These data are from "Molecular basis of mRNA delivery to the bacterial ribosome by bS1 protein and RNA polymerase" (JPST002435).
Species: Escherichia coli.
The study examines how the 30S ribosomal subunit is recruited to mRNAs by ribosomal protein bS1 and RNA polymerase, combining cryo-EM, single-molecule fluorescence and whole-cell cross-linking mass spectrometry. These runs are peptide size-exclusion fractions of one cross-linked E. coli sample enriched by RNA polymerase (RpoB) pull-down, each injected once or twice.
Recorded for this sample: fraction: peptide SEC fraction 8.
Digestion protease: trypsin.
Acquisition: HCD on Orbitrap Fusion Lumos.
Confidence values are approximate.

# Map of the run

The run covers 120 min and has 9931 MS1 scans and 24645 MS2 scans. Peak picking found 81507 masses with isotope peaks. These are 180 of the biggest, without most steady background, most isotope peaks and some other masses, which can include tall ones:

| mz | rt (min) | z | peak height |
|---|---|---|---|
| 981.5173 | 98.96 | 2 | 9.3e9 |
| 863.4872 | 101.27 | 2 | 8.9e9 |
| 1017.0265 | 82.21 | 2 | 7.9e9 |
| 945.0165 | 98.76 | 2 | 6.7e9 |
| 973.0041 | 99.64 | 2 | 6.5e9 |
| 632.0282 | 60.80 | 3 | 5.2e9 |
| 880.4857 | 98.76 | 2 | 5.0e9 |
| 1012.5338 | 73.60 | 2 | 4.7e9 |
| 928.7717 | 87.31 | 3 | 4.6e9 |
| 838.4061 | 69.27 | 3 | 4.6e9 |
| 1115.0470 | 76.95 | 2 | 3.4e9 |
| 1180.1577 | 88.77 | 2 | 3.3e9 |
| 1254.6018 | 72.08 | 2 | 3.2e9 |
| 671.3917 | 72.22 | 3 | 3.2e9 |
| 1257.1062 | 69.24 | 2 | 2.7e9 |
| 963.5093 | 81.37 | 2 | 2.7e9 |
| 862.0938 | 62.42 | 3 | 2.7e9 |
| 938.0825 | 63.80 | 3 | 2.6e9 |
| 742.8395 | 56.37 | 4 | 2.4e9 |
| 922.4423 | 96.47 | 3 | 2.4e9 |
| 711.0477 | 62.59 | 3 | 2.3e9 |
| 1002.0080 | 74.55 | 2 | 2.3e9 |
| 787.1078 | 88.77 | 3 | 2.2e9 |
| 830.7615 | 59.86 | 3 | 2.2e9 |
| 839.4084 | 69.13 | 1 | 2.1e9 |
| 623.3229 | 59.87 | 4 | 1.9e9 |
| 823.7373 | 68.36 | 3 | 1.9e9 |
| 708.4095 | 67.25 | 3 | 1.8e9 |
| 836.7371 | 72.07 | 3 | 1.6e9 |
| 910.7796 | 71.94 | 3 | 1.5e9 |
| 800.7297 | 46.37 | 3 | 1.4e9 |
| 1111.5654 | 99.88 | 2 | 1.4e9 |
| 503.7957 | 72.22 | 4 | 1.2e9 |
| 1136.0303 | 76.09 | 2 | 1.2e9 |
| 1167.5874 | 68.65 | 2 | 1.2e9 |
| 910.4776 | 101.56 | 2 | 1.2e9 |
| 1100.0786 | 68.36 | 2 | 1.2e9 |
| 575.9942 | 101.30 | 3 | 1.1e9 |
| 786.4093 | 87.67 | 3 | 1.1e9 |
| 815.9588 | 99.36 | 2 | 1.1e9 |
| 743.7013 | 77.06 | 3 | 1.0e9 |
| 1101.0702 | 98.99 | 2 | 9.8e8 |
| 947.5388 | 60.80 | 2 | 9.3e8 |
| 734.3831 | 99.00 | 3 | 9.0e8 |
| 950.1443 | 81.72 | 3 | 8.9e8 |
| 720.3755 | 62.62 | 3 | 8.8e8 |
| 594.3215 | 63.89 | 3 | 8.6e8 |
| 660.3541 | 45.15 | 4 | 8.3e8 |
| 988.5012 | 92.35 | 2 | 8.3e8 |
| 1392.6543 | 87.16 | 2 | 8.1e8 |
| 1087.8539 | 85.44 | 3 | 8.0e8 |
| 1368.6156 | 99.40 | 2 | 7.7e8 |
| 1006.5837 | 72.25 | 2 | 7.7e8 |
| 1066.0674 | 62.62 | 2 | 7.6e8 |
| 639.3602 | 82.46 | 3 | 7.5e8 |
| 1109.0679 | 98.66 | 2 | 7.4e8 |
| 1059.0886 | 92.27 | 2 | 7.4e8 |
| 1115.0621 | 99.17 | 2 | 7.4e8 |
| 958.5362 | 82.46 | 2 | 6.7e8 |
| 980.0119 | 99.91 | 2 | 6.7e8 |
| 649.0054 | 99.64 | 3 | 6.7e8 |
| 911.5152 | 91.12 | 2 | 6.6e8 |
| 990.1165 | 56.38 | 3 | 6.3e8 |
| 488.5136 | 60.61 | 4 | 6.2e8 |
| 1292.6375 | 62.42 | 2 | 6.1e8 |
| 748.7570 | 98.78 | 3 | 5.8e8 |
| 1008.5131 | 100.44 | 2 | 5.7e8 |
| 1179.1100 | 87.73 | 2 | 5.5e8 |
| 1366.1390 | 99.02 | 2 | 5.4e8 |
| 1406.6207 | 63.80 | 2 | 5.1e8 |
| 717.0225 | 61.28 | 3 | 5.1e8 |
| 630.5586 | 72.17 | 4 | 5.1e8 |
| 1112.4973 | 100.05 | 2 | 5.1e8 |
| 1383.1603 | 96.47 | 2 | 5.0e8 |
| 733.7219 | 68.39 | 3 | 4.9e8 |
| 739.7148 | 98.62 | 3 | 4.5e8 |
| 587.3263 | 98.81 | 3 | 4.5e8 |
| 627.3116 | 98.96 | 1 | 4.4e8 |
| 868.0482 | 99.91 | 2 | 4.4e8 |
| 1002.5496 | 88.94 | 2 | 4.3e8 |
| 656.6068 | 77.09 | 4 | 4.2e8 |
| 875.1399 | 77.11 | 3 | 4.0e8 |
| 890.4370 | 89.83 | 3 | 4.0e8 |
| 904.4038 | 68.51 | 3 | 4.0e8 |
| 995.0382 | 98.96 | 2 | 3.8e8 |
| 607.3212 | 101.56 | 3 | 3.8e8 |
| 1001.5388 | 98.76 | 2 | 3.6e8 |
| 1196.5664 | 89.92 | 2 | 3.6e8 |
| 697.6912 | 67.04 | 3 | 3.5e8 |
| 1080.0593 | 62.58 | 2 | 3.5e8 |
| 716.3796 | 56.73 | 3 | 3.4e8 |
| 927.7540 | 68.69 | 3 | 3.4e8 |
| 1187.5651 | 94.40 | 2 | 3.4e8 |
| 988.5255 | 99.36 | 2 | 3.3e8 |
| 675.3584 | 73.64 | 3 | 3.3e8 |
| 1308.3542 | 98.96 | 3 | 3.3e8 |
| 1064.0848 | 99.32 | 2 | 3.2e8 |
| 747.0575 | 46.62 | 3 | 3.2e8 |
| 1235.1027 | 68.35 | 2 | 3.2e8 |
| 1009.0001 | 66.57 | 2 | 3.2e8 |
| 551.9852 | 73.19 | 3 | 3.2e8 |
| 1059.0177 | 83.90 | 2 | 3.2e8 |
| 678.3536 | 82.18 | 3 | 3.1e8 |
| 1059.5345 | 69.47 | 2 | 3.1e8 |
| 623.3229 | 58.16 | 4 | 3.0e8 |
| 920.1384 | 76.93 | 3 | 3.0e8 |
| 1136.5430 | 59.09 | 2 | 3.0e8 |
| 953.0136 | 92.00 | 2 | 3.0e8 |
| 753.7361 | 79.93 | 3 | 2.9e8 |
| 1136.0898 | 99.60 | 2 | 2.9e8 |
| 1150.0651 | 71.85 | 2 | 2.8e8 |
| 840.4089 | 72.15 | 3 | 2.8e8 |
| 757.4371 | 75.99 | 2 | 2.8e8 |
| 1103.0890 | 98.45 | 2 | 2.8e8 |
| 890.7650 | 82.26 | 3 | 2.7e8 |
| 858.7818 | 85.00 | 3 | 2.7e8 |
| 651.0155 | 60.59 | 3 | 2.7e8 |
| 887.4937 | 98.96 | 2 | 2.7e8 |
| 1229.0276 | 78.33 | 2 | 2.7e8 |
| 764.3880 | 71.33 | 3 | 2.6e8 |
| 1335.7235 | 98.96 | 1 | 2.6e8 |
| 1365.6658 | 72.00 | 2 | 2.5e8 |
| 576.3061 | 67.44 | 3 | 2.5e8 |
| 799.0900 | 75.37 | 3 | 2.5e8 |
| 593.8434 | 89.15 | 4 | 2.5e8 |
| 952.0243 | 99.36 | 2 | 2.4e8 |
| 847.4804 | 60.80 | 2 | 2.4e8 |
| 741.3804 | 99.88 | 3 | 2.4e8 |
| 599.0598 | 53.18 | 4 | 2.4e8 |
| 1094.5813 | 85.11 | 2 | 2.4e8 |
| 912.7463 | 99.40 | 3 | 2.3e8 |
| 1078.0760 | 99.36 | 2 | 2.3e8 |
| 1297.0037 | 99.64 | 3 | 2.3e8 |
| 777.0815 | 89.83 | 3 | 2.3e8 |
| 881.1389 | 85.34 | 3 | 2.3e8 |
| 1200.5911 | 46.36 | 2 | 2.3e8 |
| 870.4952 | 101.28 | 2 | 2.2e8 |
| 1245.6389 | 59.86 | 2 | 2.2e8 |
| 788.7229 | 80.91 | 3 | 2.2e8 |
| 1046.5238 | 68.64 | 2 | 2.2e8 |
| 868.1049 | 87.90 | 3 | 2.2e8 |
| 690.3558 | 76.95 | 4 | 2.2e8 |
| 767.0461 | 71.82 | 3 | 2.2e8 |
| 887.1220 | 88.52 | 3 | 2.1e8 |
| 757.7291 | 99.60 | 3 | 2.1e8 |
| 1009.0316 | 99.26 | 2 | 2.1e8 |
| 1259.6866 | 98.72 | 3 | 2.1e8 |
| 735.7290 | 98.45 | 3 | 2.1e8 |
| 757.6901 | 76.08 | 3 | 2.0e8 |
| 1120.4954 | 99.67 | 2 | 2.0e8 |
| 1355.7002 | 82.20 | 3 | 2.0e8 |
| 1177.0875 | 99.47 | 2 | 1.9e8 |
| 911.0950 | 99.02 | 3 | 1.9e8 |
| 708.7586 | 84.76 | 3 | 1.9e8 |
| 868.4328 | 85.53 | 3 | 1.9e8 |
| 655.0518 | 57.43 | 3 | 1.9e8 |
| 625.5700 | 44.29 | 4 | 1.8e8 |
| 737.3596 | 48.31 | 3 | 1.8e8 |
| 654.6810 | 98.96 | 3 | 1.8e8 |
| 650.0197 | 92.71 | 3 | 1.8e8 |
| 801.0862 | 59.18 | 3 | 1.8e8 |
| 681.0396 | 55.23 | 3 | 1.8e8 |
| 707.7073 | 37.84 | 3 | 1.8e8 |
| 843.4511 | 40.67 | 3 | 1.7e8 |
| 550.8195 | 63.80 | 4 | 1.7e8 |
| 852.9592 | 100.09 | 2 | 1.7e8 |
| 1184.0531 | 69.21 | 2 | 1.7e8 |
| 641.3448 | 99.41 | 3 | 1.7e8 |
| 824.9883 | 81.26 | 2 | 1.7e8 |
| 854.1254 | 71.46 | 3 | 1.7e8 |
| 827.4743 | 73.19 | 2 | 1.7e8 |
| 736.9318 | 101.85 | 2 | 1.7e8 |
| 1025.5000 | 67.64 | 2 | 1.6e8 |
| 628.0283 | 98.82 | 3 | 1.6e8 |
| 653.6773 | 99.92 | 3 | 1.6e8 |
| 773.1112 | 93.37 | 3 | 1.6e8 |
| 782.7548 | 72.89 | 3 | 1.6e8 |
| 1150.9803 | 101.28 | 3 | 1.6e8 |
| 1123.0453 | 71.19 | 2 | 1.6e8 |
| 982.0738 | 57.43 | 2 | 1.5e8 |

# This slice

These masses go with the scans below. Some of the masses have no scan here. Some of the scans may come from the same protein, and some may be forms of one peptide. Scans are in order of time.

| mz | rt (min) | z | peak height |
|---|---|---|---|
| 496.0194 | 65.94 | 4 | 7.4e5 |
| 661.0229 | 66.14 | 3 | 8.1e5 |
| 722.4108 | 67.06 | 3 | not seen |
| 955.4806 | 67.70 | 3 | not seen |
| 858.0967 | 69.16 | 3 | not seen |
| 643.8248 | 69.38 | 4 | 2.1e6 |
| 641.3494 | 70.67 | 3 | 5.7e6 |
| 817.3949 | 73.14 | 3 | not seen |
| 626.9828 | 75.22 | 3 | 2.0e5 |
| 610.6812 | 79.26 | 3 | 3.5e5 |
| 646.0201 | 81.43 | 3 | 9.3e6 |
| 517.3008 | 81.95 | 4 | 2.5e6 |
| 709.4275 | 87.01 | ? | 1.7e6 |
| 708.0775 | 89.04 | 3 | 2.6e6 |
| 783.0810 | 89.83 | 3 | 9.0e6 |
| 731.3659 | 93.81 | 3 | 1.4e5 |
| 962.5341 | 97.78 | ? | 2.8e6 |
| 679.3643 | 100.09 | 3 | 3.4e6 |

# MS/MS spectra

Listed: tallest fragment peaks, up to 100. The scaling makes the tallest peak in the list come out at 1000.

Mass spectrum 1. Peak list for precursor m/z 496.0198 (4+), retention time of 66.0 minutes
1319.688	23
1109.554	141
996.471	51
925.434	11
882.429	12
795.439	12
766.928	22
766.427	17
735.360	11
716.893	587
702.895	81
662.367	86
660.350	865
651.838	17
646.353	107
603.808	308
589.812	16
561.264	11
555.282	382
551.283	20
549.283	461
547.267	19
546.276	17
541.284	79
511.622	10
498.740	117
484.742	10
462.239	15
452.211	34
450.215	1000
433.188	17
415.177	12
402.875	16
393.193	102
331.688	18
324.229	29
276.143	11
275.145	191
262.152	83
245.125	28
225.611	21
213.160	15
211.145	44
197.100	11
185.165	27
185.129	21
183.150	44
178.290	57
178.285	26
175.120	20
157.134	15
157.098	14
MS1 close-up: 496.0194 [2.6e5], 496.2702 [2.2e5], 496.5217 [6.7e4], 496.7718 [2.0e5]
Likeliest peptide: LAEFHHFNLPLLVGMSR (confidence 0.99)
Protein: Dihydropteroate synthase (folP, P0AC13)
Fragment assignments:
| m/z | ion |
|---|---|
| 157.098 | internal VG |
| 157.134 | a2 |
| 175.120 | y1 |
| 183.150 | internal LP-CO |
| 185.129 | b2 |
| 185.165 | internal LV-CO |
| 197.100 | y3++ |
| 211.145 | internal LP |
| 213.160 | internal LV |
| 225.611 | y4++ |
| 245.125 | y2-NH3 |
| 262.152 | y2 |
| 275.145 | y5++ |
| 324.229 | internal LPL |
| 331.688 | y6++ |
| 393.193 | y3 |
| 402.875 | b10+++ |
| 433.188 | y4-NH3 |
| 450.215 | y4 |
| 498.740 | b8++ |
| 546.276 | b9-H2O++ |
| 549.283 | y5 |
| 555.282 | b9++ |
| 603.808 | b10++ |
| 651.838 | b11-NH3++ |
| 660.350 | b11++ |
| 662.367 | y6 |
| 716.893 | b12++ |
| 735.360 | b6 |
| 766.427 | b13++ |
| 766.928 | b13++ 13C |
| 882.429 | b7 |
| 996.471 | b8 |
| 1109.554 | b9 |
| 1319.688 | b11 |

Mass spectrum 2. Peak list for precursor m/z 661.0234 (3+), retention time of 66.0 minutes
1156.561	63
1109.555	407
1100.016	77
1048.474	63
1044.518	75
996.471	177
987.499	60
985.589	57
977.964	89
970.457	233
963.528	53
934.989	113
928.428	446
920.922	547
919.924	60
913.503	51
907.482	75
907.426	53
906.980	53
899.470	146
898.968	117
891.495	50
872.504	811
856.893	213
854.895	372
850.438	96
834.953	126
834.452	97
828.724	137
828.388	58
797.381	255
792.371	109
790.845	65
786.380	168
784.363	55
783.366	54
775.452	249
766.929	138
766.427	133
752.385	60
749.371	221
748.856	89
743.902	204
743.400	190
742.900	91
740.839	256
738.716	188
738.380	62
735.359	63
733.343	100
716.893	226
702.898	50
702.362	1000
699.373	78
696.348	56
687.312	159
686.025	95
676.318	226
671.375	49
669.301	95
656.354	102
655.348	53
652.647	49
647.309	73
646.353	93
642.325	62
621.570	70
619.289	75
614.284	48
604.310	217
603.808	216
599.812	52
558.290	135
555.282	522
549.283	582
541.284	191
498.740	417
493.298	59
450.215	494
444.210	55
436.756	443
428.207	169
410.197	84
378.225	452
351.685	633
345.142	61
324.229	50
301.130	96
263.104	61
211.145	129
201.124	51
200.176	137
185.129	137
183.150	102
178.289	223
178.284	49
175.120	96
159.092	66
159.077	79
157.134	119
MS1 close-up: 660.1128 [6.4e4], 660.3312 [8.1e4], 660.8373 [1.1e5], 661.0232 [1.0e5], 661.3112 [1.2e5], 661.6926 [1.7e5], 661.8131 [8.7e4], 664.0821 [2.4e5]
Same neutral mass as scan 1, in a different charge state and at about the same time. Recurring here: scan 1's b9, b9++, b10++, b12++, b13++, y1, y4 and y5.
Likeliest peptide: LAEFHHFNLPLLVGMSR (confidence 0.99)
Protein: Dihydropteroate synthase (folP, P0AC13)
Fragment assignments:
| m/z | ion |
|---|---|
| 157.134 | a2 |
| 175.120 | y1 |
| 185.129 | b2 |
| 324.229 | internal LPL |
| 436.756 | y8++ |
| 450.215 | y4 |
| 493.298 | y9++ |
| 498.740 | b8++ |
| 549.283 | y5 |
| 555.282 | b9++ |
| 603.808 | b10++ |
| 604.310 | b10++ 13C |
| 655.348 | prec-NH3+++ |
| 716.893 | b12++ |
| 735.359 | b6 |
| 766.427 | b13++ |
| 766.929 | b13++ 13C |
| 775.452 | y7 |
| 834.452 | y14++ |
| 834.953 | y14++ 13C |
| 872.504 | y8 |
| 898.968 | y15++ |
| 899.470 | y15++ 13C |
| 985.589 | y9 |
| 996.471 | b8 |
| 1109.555 | b9 |
Likely co-fragmented peptide: TGADVGWVFDLEGEEGFRDREEK, 4+, precursor 661.06. Ions: b2 159.077, b4 345.142, b5 444.210, b7 687.312, b8 786.380, b10 1048.474

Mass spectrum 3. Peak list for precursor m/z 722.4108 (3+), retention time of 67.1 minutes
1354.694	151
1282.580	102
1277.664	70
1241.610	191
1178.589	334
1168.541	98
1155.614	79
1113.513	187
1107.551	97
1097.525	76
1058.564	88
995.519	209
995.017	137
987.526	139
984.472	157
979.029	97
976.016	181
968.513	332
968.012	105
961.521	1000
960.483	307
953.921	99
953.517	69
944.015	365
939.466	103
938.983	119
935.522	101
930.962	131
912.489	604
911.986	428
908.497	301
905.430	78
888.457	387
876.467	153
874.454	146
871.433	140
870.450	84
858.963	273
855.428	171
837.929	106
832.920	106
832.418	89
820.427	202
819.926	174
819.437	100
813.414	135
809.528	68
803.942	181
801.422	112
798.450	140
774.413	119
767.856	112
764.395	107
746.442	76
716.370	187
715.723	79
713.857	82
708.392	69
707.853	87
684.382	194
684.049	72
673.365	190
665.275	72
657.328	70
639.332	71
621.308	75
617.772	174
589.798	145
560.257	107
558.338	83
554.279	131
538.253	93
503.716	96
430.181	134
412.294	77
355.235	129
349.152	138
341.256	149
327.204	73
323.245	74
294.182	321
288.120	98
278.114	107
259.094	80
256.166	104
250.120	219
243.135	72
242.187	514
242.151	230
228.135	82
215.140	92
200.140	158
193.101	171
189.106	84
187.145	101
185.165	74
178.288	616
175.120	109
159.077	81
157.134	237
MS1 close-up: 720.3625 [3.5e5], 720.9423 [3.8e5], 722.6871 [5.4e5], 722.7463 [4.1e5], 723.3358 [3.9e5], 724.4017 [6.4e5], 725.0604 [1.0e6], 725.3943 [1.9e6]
Likeliest peptide: LKVAIANVLKEEGFIEDFK at M+2 (confidence 0.99)
Protein: Small ribosomal subunit protein uS8 (rpsH, P0A7W9)
Fragment assignments:
| m/z | ion |
|---|---|
| 242.187 | b2 |
| 256.166 | internal AIA |
| 294.182 | y2 |
| 323.245 | b3-H2O |
| 327.204 | internal NVL |
| 341.256 | b3 |
| 355.235 | internal VAIA |
| 412.294 | b4 |
| 538.253 | y4 |
| 621.308 | y10++ |
| 684.049 | y18+++ |
| 684.382 | y18+++ 13C |
| 809.528 | b8 |
| 819.926 | y14++ |
| 820.427 | y14++ 13C |
| 855.428 | y7 |
| 876.467 | y15++ |
| 911.986 | y16++ |
| 912.489 | y16++ 13C |
| 935.522 | b17++ |
| 961.521 | y17++ |
| 984.472 | y8 |
| 1113.513 | y9 |
| 1241.610 | y10 |
| 1354.694 | y11 |

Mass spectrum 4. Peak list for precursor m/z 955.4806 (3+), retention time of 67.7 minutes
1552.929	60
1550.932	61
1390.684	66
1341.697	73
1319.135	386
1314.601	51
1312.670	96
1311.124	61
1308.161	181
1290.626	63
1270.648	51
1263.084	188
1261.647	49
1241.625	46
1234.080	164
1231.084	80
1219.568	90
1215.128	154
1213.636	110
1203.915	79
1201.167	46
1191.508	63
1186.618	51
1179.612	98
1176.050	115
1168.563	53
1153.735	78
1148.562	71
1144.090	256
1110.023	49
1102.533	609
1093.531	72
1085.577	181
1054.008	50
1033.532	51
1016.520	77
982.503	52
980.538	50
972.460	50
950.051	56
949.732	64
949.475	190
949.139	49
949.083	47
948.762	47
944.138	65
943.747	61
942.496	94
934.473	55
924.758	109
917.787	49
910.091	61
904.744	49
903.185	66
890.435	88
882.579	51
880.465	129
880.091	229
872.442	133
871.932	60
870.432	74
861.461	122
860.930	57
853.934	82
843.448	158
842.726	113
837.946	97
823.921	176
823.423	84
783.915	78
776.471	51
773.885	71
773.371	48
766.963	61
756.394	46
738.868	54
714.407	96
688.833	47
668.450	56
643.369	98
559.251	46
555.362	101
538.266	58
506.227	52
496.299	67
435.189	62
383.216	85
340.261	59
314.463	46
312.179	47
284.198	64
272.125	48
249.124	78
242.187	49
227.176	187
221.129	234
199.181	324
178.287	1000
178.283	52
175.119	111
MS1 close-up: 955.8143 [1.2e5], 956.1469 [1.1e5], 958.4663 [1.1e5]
Likeliest peptide: LIGIM[+15.9949]SRTFGEAAC[+57.0215]QQELEAFLAHR (confidence 0.99)
Protein: Adenosine deaminase (add, P22333)
Fragment assignments:
| m/z | ion |
|---|---|
| 175.119 | y1 |
| 199.181 | a2 |
| 227.176 | b2 |
| 272.125 | internal EAA |
| 284.198 | b3 |
| 312.179 | y2 |
| 383.216 | y3 |
| 435.189 | internal TFGE |
| 496.299 | y4 |
| 643.369 | y5 |
| 714.407 | y6 |
| 843.448 | y7 |
| 880.091 | y23+++ |
| 890.435 | b16++ |
| 917.787 | y24+++ |
| 949.475 | prec-H2O+++ |
| 1085.577 | y9 |
| 1102.533 | b20-H2O++ |
| 1213.636 | y10 |
| 1311.124 | y23-NH3++ |
| 1341.697 | y11 |

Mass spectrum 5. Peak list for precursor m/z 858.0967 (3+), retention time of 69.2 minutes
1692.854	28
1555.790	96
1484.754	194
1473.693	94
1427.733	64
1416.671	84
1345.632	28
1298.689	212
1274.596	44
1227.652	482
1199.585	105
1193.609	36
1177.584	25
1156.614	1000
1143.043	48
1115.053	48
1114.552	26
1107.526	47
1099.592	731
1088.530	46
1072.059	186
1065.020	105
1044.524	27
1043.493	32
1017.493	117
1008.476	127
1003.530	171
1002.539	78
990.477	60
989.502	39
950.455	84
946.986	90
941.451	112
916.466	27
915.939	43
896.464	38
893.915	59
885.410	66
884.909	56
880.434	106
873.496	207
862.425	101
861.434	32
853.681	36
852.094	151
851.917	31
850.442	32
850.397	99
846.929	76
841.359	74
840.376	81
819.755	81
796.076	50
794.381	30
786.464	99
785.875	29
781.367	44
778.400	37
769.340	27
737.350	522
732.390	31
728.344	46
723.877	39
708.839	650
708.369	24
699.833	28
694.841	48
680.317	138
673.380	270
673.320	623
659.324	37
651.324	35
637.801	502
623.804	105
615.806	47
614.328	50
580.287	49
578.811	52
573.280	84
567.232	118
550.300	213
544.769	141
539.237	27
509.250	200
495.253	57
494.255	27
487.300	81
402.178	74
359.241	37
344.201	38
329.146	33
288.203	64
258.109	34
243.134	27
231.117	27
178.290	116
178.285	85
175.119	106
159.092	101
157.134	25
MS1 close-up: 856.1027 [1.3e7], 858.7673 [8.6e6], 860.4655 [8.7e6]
Likeliest peptide: DAGWHITVHAGEAAGPESIWQAIR (confidence 0.99)
Protein: Adenosine deaminase (add, P22333)
Fragment assignments:
| m/z | ion |
|---|---|
| 159.092 | imm(W) |
| 175.119 | y1 |
| 258.109 | internal AGE |
| 288.203 | y2 |
| 329.146 | internal AGEA |
| 359.241 | y3 |
| 487.300 | y4 |
| 494.255 | internal GWHI |
| 509.250 | b9++ |
| 539.237 | a5 |
| 544.769 | b10++ |
| 550.300 | y9++ |
| 567.232 | b5 |
| 573.280 | b11++ |
| 578.811 | y10++ |
| 614.328 | y11++ |
| 637.801 | b12++ |
| 673.320 | b13++ |
| 673.380 | y5 |
| 680.317 | b6 |
| 699.833 | b14-H2O++ |
| 708.839 | b14++ |
| 728.344 | b15-H2O++ |
| 737.350 | b15++ |
| 778.400 | y15++ |
| 781.367 | b7 |
| 785.875 | b16++ |
| 786.464 | y6 |
| 796.076 | y22+++ |
| 819.755 | y23+++ |
| 846.929 | y16++ |
| 850.397 | b17++ |
| 852.094 | prec-H2O+++ |
| 862.425 | b8-H2O |
| 873.496 | y7 |
| 880.434 | b8 |
| 884.909 | b18-H2O++ |
| 885.410 | b18-H2O++ 13C |
| 893.915 | b18++ |
| 896.464 | y17++ |
| 941.451 | b19-H2O++ |
| 946.986 | y18++ |
| 950.455 | b19++ |
| 989.502 | a9 |
| 1002.539 | y8 |
| 1003.530 | y19++ |
| 1017.493 | b9 |
| 1043.493 | b20++ |
| 1072.059 | y20++ |
| 1088.530 | b10 |
| 1099.592 | y9 |
| 1107.526 | b21++ |
| 1143.043 | b22++ |
| 1156.614 | y10 |
| 1193.609 | y22++ |
| 1199.585 | b23++ |
| 1227.652 | y11 |
| 1274.596 | b12 |
| 1298.689 | y12 |
| 1345.632 | b13 |
| 1416.671 | b14 |
| 1427.733 | y13 |
| 1473.693 | b15 |
| 1484.754 | y14 |
| 1555.790 | y15 |
| 1692.854 | y16 |

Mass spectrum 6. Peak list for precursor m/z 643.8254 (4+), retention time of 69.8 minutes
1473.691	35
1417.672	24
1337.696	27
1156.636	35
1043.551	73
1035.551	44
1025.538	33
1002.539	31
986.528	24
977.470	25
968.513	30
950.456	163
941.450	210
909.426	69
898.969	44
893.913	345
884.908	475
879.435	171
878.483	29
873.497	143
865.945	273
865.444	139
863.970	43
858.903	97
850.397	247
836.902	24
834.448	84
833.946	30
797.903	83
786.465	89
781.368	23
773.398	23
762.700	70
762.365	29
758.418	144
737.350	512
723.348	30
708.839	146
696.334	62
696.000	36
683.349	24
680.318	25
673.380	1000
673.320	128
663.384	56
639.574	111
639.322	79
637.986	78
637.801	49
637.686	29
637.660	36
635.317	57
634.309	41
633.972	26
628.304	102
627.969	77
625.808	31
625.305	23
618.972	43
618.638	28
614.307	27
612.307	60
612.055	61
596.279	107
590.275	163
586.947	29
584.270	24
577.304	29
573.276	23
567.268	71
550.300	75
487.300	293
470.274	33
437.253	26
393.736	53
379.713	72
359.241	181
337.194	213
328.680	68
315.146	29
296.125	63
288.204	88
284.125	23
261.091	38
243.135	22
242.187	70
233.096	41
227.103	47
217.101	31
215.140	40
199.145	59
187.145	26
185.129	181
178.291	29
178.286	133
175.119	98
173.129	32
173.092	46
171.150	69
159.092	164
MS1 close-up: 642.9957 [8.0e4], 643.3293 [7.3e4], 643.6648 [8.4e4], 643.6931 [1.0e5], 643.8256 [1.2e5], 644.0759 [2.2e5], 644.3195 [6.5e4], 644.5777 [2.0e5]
The same neutral mass as scan 5, in a different charge state. Recurring here: that scan's y2, y3, y4, y5, y6, y7, y8 and y9++.
Likeliest peptide: DAGWHITVHAGEAAGPESIWQAIR (confidence 0.99)
Protein: Adenosine deaminase (add, P22333)
Fragment assignments:
| m/z | ion |
|---|---|
| 159.092 | imm(W) |
| 175.119 | y1 |
| 185.129 | internal AI |
| 187.145 | internal IT-CO |
| 215.140 | internal IT |
| 227.103 | internal PE |
| 284.125 | internal GPE |
| 288.204 | y2 |
| 315.146 | internal WQ |
| 328.680 | y5-NH3++ |
| 337.194 | y5++ |
| 359.241 | y3 |
| 393.736 | y6++ |
| 437.253 | y7++ |
| 470.274 | y4-NH3 |
| 487.300 | y4 |
| 550.300 | y9++ |
| 567.268 | b17+++ |
| 573.276 | b11++ |
| 596.279 | b18+++ |
| 633.972 | b19+++ |
| 634.309 | b19+++ 13C |
| 637.801 | b12++ |
| 639.322 | prec-H2O++++ |
| 639.574 | prec-NH3++++ |
| 673.320 | b13++ |
| 673.380 | y5 |
| 680.318 | b6 |
| 696.000 | b20+++ |
| 696.334 | b20+++ 13C |
| 708.839 | b14++ |
| 737.350 | b15++ |
| 762.365 | b22+++ |
| 762.700 | b22+++ 13C |
| 781.368 | b7 |
| 786.465 | y6 |
| 850.397 | b17++ |
| 873.497 | y7 |
| 884.908 | b18-H2O++ |
| 893.913 | b18++ |
| 941.450 | b19-H2O++ |
| 950.456 | b19++ |
| 1002.539 | y8 |
| 1473.691 | b15 |

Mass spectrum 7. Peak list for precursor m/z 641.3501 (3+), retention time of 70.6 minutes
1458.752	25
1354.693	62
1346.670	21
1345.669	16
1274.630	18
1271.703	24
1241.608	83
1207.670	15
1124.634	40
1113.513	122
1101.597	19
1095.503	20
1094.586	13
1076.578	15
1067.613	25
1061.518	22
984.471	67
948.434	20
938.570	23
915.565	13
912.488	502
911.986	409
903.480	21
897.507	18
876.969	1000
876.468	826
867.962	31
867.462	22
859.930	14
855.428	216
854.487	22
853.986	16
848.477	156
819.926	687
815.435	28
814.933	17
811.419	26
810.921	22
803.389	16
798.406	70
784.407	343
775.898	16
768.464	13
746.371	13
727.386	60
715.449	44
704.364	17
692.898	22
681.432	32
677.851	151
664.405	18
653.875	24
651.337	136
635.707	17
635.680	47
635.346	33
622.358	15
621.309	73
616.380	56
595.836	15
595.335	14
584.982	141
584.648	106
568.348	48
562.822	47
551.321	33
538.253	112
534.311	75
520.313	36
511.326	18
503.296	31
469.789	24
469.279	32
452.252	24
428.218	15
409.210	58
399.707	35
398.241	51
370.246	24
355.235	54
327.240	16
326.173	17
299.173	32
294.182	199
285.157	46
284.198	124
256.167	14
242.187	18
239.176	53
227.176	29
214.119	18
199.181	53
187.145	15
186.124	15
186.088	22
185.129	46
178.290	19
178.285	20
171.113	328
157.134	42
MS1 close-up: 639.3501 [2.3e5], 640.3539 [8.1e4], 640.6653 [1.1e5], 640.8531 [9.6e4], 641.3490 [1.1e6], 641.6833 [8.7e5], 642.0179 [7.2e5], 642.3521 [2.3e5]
Likeliest peptide: VAIANVLKEEGFIEDFK (confidence 0.99)
Protein: Small ribosomal subunit protein uS8 (rpsH, P0A7W9)
Fragment assignments:
| m/z | ion |
|---|---|
| 157.134 | internal AI-CO |
| 171.113 | b2 |
| 185.129 | internal AI |
| 186.088 | internal AN |
| 186.124 | internal NV-CO |
| 214.119 | internal NV |
| 242.187 | internal LK |
| 256.167 | internal AIA |
| 284.198 | b3 |
| 285.157 | internal ANV |
| 294.182 | y2 |
| 299.173 | internal IAN |
| 326.173 | y5++ |
| 327.240 | a4 |
| 355.235 | b4 |
| 398.241 | internal IANV |
| 399.707 | y6++ |
| 409.210 | y3 |
| 428.218 | y7++ |
| 452.252 | b5-NH3 |
| 469.279 | b5 |
| 469.789 | b9++ |
| 534.311 | b10++ |
| 538.253 | y4 |
| 551.321 | b6-NH3 |
| 562.822 | b11++ |
| 568.348 | b6 |
| 584.648 | y15+++ |
| 584.982 | y15+++ 13C |
| 621.309 | y10++ |
| 635.346 | prec-H2O+++ |
| 635.680 | prec-NH3+++ |
| 651.337 | y5 |
| 664.405 | b7-NH3 |
| 677.851 | y11++ |
| 681.432 | b7 |
| 692.898 | b13++ |
| 727.386 | y12++ |
| 775.898 | y13-NH3++ |
| 784.407 | y13++ |
| 798.406 | y6 |
| 810.921 | y14-H2O++ |
| 811.419 | y14-NH3++ |
| 814.933 | b15++ |
| 815.435 | b15++ 13C |
| 819.926 | y14++ |
| 855.428 | y7 |
| 867.462 | y15-H2O++ |
| 867.962 | y15-NH3++ |
| 876.468 | y15++ |
| 876.969 | y15++ 13C |
| 903.480 | y16-NH3++ |
| 911.986 | y16++ |
| 912.488 | y16++ 13C |
| 938.570 | b9 |
| 984.471 | y8 |
| 1067.613 | b10 |
| 1095.503 | y9-H2O |
| 1113.513 | y9 |
| 1124.634 | b11 |
| 1241.608 | y10 |
| 1271.703 | b12 |
| 1354.693 | y11 |

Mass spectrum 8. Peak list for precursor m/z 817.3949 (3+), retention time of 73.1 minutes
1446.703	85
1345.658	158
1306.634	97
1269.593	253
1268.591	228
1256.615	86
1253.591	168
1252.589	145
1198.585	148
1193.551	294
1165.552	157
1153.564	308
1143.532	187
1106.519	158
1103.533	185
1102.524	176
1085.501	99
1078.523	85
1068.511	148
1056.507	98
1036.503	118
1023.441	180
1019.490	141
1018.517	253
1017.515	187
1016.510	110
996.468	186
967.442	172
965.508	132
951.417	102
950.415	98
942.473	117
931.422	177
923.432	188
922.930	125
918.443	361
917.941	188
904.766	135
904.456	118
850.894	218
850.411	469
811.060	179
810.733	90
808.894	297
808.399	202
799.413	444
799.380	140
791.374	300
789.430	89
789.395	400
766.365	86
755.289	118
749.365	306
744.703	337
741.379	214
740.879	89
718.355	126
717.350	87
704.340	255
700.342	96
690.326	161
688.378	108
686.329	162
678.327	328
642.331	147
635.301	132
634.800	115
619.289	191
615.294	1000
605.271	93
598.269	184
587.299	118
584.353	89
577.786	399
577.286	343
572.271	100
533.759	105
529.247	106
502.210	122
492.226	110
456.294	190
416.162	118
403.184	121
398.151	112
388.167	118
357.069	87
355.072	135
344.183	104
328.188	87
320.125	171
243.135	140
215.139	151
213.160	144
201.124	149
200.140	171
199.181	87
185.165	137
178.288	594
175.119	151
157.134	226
Likeliest peptide: AMYQNM[+15.9949]LVVIDPNQDDQPALR at M+3 (confidence 0.65) or AM[+15.9949]YQNMLVVIDPNQDDQPALR at M+3 (confidence 0.25)
Protein: Universal stress protein E (uspE, P0AAC2)
Fragment assignments for the leading candidate:
| m/z | ion |
|---|---|
| 175.119 | y1 |
| 456.294 | y4 |
| 577.286 | y10++ |
| 577.786 | y10++ 13C |
| 584.353 | y5 |
| 634.800 | y11++ |
| 635.301 | y11++ 13C |
| 740.879 | y13++ |
| 741.379 | y13++ 13C |
| 755.289 | b6 |
| 942.473 | y8 |
| 950.415 | b8-NH3 |
| 951.417 | b8-NH3 13C |
| 967.442 | b8 |
| 1056.507 | y9 |
| 1153.564 | y10 |
| 1268.591 | y11 |
| 1269.593 | y11 13C |

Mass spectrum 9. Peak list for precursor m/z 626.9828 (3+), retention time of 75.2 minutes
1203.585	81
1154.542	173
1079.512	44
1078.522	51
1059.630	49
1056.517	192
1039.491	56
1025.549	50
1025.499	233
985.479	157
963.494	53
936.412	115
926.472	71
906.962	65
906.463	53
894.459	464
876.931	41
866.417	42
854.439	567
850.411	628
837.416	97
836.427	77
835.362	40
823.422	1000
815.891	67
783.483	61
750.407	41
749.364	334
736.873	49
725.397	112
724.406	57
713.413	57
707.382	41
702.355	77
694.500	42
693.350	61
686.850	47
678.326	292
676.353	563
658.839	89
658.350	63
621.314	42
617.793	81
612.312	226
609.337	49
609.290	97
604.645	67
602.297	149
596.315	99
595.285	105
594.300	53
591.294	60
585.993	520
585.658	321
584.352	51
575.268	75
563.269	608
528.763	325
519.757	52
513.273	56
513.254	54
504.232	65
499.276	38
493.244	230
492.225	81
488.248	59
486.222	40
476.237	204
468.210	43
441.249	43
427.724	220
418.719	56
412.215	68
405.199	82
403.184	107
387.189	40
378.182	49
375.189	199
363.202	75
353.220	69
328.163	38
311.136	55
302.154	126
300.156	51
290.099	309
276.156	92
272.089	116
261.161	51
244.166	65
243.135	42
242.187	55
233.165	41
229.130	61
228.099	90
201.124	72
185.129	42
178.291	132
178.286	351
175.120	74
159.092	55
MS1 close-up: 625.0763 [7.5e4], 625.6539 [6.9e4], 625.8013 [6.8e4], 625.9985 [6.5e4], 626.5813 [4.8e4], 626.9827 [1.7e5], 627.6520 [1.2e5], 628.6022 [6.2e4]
Likeliest peptide: QAQINGLEMAFLSAEEK (confidence 0.99)
Protein: Adenosine deaminase (add, P22333)
Fragment assignments:
| m/z | ion |
|---|---|
| 201.124 | internal LS |
| 233.165 | internal FL-CO |
| 243.135 | internal LE |
| 261.161 | internal FL |
| 276.156 | y2 |
| 300.156 | internal GLE |
| 311.136 | b3-NH3 |
| 328.163 | b3 |
| 387.189 | y3-H2O |
| 405.199 | y3 |
| 412.215 | y7++ |
| 441.249 | b4 |
| 476.237 | y4 |
| 513.254 | y9++ |
| 563.269 | y5 |
| 594.300 | b6-H2O |
| 595.285 | b6-NH3 |
| 612.312 | b6 |
| 676.353 | y6 |
| 707.382 | b7-H2O |
| 725.397 | b7 |
| 823.422 | y7 |
| 836.427 | b8-H2O |
| 837.416 | b8-NH3 |
| 854.439 | b8 |
| 894.459 | y8 |
| 985.479 | b9 |
| 1025.499 | y9 |
| 1039.491 | b10-NH3 |
| 1056.517 | b10 |
| 1154.542 | y10 |
| 1203.585 | b11 |

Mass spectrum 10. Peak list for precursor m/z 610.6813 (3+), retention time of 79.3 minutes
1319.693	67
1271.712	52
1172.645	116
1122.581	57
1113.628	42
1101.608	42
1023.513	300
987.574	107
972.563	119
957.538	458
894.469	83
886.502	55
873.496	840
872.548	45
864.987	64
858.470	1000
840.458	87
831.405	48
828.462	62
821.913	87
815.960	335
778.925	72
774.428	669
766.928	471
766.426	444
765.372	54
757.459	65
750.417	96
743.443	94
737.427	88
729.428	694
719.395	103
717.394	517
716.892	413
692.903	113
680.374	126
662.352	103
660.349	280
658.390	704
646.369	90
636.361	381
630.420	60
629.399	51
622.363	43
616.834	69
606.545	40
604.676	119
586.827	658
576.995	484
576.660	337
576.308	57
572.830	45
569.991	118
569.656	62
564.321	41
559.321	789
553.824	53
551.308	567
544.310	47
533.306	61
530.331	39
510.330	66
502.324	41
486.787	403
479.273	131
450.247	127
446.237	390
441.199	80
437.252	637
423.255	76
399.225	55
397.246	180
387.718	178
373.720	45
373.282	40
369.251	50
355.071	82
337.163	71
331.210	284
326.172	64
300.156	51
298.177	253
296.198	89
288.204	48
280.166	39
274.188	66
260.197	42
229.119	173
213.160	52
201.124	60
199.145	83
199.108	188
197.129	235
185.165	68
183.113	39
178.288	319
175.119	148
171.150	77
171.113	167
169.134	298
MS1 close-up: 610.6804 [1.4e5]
Likeliest peptide: AHQLPVAGVVEAVIDGVR (confidence 0.99)
Protein: Adenosine deaminase (add, P22333)
Fragment assignments:
| m/z | ion |
|---|---|
| 169.134 | internal PV-CO |
| 171.113 | internal VA |
| 171.150 | internal VV-CO |
| 175.119 | y1 |
| 185.165 | internal VI-CO |
| 197.129 | internal PV |
| 199.145 | internal VV |
| 201.124 | internal VE-CO |
| 213.160 | internal VI |
| 229.119 | internal VE |
| 274.188 | y2 |
| 280.166 | y5++ |
| 300.156 | internal VEA |
| 331.210 | y3 |
| 337.163 | b3 |
| 387.718 | b8++ |
| 399.225 | internal VVEA |
| 437.252 | b9++ |
| 446.237 | y4 |
| 450.247 | b4 |
| 479.273 | y9++ |
| 486.787 | b10++ |
| 551.308 | b11++ |
| 559.321 | y5 |
| 586.827 | b12++ |
| 604.676 | prec-H2O+++ |
| 636.361 | b13++ |
| 646.369 | b6 |
| 658.390 | y6 |
| 692.903 | b14++ |
| 729.428 | y7 |
| 750.417 | b15++ |
| 774.428 | b8 |
| 778.925 | b16++ |
| 828.462 | b17++ |
| 840.458 | y8-H2O |
| 858.470 | y8 |
| 873.496 | b9 |
| 957.538 | y9 |
| 972.563 | b10 |
| 1101.608 | b11 |
| 1113.628 | y11 |
| 1172.645 | b12 |
| 1271.712 | b13 |

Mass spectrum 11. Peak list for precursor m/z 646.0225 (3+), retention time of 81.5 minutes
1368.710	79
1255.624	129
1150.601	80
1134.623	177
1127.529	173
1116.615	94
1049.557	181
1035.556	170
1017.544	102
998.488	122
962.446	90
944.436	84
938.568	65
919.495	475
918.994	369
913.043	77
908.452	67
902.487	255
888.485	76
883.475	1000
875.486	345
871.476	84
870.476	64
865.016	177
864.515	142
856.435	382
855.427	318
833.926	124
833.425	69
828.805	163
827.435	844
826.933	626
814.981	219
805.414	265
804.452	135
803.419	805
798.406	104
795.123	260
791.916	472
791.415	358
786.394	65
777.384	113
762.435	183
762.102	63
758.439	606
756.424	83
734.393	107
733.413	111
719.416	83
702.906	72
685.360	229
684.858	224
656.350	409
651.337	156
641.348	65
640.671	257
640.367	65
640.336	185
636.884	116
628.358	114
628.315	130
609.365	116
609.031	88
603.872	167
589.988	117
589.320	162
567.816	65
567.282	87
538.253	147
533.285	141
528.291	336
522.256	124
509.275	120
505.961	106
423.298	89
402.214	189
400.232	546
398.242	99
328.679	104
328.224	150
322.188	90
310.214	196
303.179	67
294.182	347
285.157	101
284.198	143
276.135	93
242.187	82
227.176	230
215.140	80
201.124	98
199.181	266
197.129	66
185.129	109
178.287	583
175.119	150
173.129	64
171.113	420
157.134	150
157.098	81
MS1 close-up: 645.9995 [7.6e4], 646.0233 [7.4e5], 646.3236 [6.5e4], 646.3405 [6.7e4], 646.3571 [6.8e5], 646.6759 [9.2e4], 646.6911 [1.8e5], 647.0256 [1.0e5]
Relative to scan 7, the neutral mass is about 14.02 Da heavier. The peaks in common include scan 7's b2, b3, b9, y2, y4, y5, y6 and y7. Moved by the same mass, divided by the ion's charge: that scan's y8 to 998.488, y9 to 1127.529, y10 to 1255.624, y10++ to 628.315, y11 to 1368.710.
Likeliest peptide: VAIANVLKEE[+14.0157]GFIEDFK (confidence 0.90)
Protein: Small ribosomal subunit protein uS8 (rpsH, P0A7W9)
Fragment assignments:
| m/z | ion |
|---|---|
| 171.113 | b2 |
| 284.198 | b3 |
| 285.157 | internal ANV |
| 294.182 | y2 |
| 398.242 | internal IANV |
| 538.253 | y4 |
| 589.320 | y15+++ |
| 628.315 | y10++ |
| 651.337 | y5 |
| 684.858 | y11++ |
| 685.360 | y11++ 13C |
| 734.393 | y12++ |
| 791.415 | y13++ |
| 791.916 | y13++ 13C |
| 798.406 | y6 |
| 826.933 | y14++ |
| 827.435 | y14++ 13C |
| 855.427 | y7 |
| 883.475 | y15++ |
| 918.994 | y16++ |
| 919.495 | y16++ 13C |
| 938.568 | b9 |
| 998.488 | y8 |
| 1127.529 | y9 |
| 1255.624 | y10 |
| 1368.710 | y11 |

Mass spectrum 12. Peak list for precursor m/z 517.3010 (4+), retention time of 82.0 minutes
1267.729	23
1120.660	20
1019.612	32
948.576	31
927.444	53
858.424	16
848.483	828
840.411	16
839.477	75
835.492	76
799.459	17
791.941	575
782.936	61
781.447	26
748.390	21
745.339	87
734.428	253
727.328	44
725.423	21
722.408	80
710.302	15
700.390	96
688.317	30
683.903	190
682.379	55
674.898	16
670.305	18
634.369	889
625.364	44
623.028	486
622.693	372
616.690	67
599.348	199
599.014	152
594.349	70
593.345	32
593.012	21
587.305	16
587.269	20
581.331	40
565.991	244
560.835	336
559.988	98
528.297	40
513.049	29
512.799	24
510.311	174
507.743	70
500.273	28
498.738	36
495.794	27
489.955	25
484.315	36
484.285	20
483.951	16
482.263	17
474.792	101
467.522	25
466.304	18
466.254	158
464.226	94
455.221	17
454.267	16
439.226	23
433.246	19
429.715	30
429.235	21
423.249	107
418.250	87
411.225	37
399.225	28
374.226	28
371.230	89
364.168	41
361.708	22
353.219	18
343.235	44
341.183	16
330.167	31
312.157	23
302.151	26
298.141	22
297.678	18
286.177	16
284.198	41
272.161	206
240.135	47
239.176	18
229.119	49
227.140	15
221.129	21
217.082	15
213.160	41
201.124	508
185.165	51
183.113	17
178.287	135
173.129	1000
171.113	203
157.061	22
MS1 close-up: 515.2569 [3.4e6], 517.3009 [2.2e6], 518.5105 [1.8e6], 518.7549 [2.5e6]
Likeliest peptide: SLAVLDTVFTALLQKPHGR (confidence 0.99)
Protein: 3-dehydroquinate synthase (aroB, Q8X824)
Fragment assignments:
| m/z | ion |
|---|---|
| 171.113 | internal AV |
| 173.129 | a2 |
| 183.113 | b2-H2O |
| 185.165 | internal VL-CO |
| 201.124 | b2 |
| 213.160 | internal VL |
| 217.082 | internal DT |
| 229.119 | internal LD |
| 272.161 | b3 |
| 284.198 | internal LAV |
| 286.177 | internal TAL |
| 297.678 | y5++ |
| 312.157 | internal LDT-H2O |
| 330.167 | internal LDT |
| 343.235 | a4 |
| 353.219 | b4-H2O |
| 361.708 | y6++ |
| 371.230 | b4 |
| 374.226 | y10+++ |
| 399.225 | internal AVLD |
| 418.250 | y7++ |
| 423.249 | y11+++ |
| 429.235 | internal VLDT |
| 433.246 | internal FTAL |
| 466.254 | y4 |
| 466.304 | b5-H2O |
| 474.792 | y8++ |
| 484.315 | b5 |
| 489.955 | y13+++ |
| 510.311 | y9++ |
| 512.799 | prec-H2O++++ |
| 513.049 | prec-NH3++++ |
| 528.297 | y14+++ |
| 560.835 | y10++ |
| 565.991 | y15+++ |
| 581.331 | b6-H2O |
| 594.349 | y5 |
| 599.014 | y16+++ |
| 599.348 | b6 |
| 622.693 | y17+++ |
| 623.028 | y17+++ 13C |
| 625.364 | y11-H2O++ |
| 634.369 | y11++ |
| 674.898 | y12-H2O++ |
| 682.379 | b7-H2O |
| 683.903 | y12++ |
| 700.390 | b7 |
| 722.408 | y6 |
| 725.423 | y13-H2O++ |
| 734.428 | y13++ |
| 781.447 | b8-H2O |
| 782.936 | y14-H2O++ |
| 791.941 | y14++ |
| 799.459 | b8 |
| 835.492 | y7 |
| 839.477 | y15-H2O++ |
| 848.483 | y15++ |
| 948.576 | y8 |
| 1019.612 | y9 |
| 1120.660 | y10 |
| 1267.729 | y11 |

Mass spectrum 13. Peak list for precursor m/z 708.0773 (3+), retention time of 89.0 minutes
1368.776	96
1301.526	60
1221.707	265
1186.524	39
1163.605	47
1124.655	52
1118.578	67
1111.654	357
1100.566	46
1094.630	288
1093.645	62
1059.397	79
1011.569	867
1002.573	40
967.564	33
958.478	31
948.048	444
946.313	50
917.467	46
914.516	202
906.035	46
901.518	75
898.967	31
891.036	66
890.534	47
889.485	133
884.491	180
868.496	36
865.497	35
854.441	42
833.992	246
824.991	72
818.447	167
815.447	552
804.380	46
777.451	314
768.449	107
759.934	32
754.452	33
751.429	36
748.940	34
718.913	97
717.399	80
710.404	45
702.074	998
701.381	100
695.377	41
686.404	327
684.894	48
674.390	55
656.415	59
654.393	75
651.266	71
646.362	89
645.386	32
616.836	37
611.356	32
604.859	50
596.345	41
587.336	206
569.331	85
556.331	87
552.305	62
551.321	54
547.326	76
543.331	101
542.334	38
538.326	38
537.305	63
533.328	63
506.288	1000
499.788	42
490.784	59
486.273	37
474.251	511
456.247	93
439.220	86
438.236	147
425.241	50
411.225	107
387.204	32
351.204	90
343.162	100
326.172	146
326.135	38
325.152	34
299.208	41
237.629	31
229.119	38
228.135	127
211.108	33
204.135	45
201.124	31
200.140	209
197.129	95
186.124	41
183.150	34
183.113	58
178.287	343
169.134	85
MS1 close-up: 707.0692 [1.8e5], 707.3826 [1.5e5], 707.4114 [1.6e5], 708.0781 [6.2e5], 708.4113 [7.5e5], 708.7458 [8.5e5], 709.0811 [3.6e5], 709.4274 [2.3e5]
Likeliest peptide: QVDILGKFPLPVEVIPMAR (confidence 0.99)
Protein: Ribose-5-phosphate isomerase A (rpiA, P0A7Z2)
Fragment assignments:
| m/z | ion |
|---|---|
| 169.134 | internal PV-CO |
| 186.124 | internal GK |
| 197.129 | internal PV |
| 200.140 | a2 |
| 211.108 | b2-NH3 |
| 228.135 | b2 |
| 229.119 | y4-NH3++ |
| 237.629 | y4++ |
| 299.208 | internal LGK |
| 325.152 | b3-H2O |
| 326.135 | b3-NH3 |
| 326.172 | internal PVE |
| 343.162 | b3 |
| 425.241 | internal PVEV |
| 438.236 | b4-H2O |
| 439.220 | b4-NH3 |
| 456.247 | b4 |
| 474.251 | y4 |
| 490.784 | b9-H2O++ |
| 499.788 | b9++ |
| 506.288 | y9++ |
| 538.326 | internal PVEVI |
| 547.326 | b10-H2O++ |
| 551.321 | b5-H2O |
| 552.305 | b5-NH3 |
| 556.331 | b10++ |
| 569.331 | b5 |
| 587.336 | y5 |
| 596.345 | b11-NH3++ |
| 604.859 | b11++ |
| 611.356 | y11++ |
| 645.386 | b12-H2O++ |
| 654.393 | b12++ |
| 684.894 | y12++ |
| 686.404 | y6 |
| 702.074 | prec-H2O+++ |
| 710.404 | b13-NH3++ |
| 718.913 | b13++ |
| 748.940 | y13++ |
| 754.452 | b7 |
| 759.934 | b14-NH3++ |
| 768.449 | b14++ |
| 777.451 | y14++ |
| 815.447 | y7 |
| 824.991 | b15++ |
| 833.992 | y15++ |
| 884.491 | b8-NH3 |
| 890.534 | y16++ |
| 891.036 | y16++ 13C |
| 901.518 | b8 |
| 914.516 | y8 |
| 948.048 | y17++ |
| 1011.569 | y9 |
| 1093.645 | b10-H2O |
| 1094.630 | b10-NH3 |
| 1111.654 | b10 |
| 1124.655 | y10 |
| 1221.707 | y11 |
| 1368.776 | y12 |

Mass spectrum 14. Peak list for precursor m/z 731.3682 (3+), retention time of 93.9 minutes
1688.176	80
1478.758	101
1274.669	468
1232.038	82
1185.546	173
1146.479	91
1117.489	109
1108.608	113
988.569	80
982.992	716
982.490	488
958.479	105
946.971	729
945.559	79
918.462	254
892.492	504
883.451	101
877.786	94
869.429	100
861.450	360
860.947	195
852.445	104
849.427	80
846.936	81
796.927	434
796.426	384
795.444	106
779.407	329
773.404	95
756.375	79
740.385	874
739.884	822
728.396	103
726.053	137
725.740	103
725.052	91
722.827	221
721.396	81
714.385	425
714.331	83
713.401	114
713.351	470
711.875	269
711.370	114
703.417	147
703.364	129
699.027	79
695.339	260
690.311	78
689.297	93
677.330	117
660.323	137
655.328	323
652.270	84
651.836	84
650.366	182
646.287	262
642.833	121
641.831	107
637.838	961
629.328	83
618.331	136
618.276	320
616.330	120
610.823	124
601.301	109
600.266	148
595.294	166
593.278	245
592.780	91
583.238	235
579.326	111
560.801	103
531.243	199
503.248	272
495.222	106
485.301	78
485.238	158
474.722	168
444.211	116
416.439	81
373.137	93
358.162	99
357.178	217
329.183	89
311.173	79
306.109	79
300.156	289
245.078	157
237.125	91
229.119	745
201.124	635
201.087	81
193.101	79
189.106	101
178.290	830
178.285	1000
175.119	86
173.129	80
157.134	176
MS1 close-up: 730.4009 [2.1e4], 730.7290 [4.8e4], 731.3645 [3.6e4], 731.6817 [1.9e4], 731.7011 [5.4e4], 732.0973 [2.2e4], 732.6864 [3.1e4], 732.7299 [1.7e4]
Likeliest peptide: DLAGDELGFPGSLFLSHFNR (confidence 0.99)
Protein: Adenosine deaminase (add, P22333)
Fragment assignments:
| m/z | ion |
|---|---|
| 175.119 | y1 |
| 201.124 | a2 |
| 229.119 | b2 |
| 300.156 | b3 |
| 329.183 | a4 |
| 357.178 | b4 |
| 358.162 | internal DEL |
| 373.137 | internal AGDE |
| 560.801 | y9++ |
| 583.238 | b6-H2O |
| 629.328 | y11-NH3++ |
| 637.838 | y11++ |
| 655.328 | y18+++ |
| 660.323 | y5 |
| 711.370 | y12++ |
| 714.331 | b7 |
| 739.884 | y13++ |
| 740.385 | y13++ 13C |
| 756.375 | y6-NH3 |
| 773.404 | y6 |
| 796.426 | y14++ |
| 796.927 | y14++ 13C |
| 860.947 | y15++ |
| 861.450 | y15++ 13C |
| 918.462 | y16++ |
| 946.971 | y17++ |
| 982.490 | y18++ |
| 982.992 | y18++ 13C |
| 1274.669 | y11 |
| 1478.758 | y13 |

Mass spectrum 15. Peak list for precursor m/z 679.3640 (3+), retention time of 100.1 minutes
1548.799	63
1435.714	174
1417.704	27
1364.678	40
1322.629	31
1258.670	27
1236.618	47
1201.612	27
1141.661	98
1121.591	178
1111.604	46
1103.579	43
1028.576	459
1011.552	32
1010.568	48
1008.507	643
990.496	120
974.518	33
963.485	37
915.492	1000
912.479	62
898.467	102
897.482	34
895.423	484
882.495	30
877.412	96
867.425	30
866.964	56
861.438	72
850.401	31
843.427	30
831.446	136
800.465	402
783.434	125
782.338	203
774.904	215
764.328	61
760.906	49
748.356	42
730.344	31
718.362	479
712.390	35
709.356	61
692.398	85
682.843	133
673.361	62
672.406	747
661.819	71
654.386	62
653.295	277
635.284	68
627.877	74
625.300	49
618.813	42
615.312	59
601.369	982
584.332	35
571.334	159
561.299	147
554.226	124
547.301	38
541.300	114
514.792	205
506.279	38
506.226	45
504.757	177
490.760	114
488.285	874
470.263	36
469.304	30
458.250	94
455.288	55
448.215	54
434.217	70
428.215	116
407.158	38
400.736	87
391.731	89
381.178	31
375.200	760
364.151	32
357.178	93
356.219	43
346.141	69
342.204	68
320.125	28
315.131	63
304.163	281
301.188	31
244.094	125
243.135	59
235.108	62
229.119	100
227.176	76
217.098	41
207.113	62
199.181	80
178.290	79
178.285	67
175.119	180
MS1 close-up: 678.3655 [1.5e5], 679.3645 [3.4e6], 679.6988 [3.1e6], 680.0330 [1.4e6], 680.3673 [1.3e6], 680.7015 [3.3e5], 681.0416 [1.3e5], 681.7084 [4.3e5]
Likeliest peptide: not identified

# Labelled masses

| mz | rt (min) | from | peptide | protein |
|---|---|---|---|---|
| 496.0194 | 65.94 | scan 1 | LAEFHHFNLPLLVGMSR | folP |
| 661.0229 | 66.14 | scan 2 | LAEFHHFNLPLLVGMSR | folP |
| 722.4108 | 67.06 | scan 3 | LKVAIANVLKEEGFIEDFK at M+2 | rpsH |
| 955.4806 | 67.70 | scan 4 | LIGIM[+15.9949]SRTFGEAAC[+57.0215]QQELEAFLAHR | add |
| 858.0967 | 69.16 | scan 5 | DAGWHITVHAGEAAGPESIWQAIR | add |
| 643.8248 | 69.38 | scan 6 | DAGWHITVHAGEAAGPESIWQAIR | add |
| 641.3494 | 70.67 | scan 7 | VAIANVLKEEGFIEDFK | rpsH |
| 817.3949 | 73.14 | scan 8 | AMYQNM[+15.9949]LVVIDPNQDDQPALR at M+3 (site uncertain) | uspE |
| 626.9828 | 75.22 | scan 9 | QAQINGLEMAFLSAEEK | add |
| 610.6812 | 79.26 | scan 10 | AHQLPVAGVVEAVIDGVR | add |
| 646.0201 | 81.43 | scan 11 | VAIANVLKEE[+14.0157]GFIEDFK | rpsH |
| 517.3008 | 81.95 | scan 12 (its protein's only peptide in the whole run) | SLAVLDTVFTALLQKPHGR | aroB (rests on one peptide) |
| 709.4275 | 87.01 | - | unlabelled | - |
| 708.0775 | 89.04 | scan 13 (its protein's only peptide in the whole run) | QVDILGKFPLPVEVIPMAR | rpiA (rests on one peptide) |
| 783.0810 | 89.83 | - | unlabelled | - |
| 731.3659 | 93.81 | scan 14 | DLAGDELGFPGSLFLSHFNR | add |
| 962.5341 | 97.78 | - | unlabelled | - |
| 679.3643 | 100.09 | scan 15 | unlabelled | - |

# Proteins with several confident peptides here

- Scans 3, 7 and 11: 2 peptides of Small ribosomal subunit protein uS8 (rpsH, P0A7W9). These scans cover residues 32-50 of its 130 residues.
- Scans 4, 5, 6, 9, 10 and 14: 5 peptides of Adenosine deaminase (add, P22333). These scans cover residues 107-124, 136-160, 167-186, 189-212 and 307-323 of its 333 residues.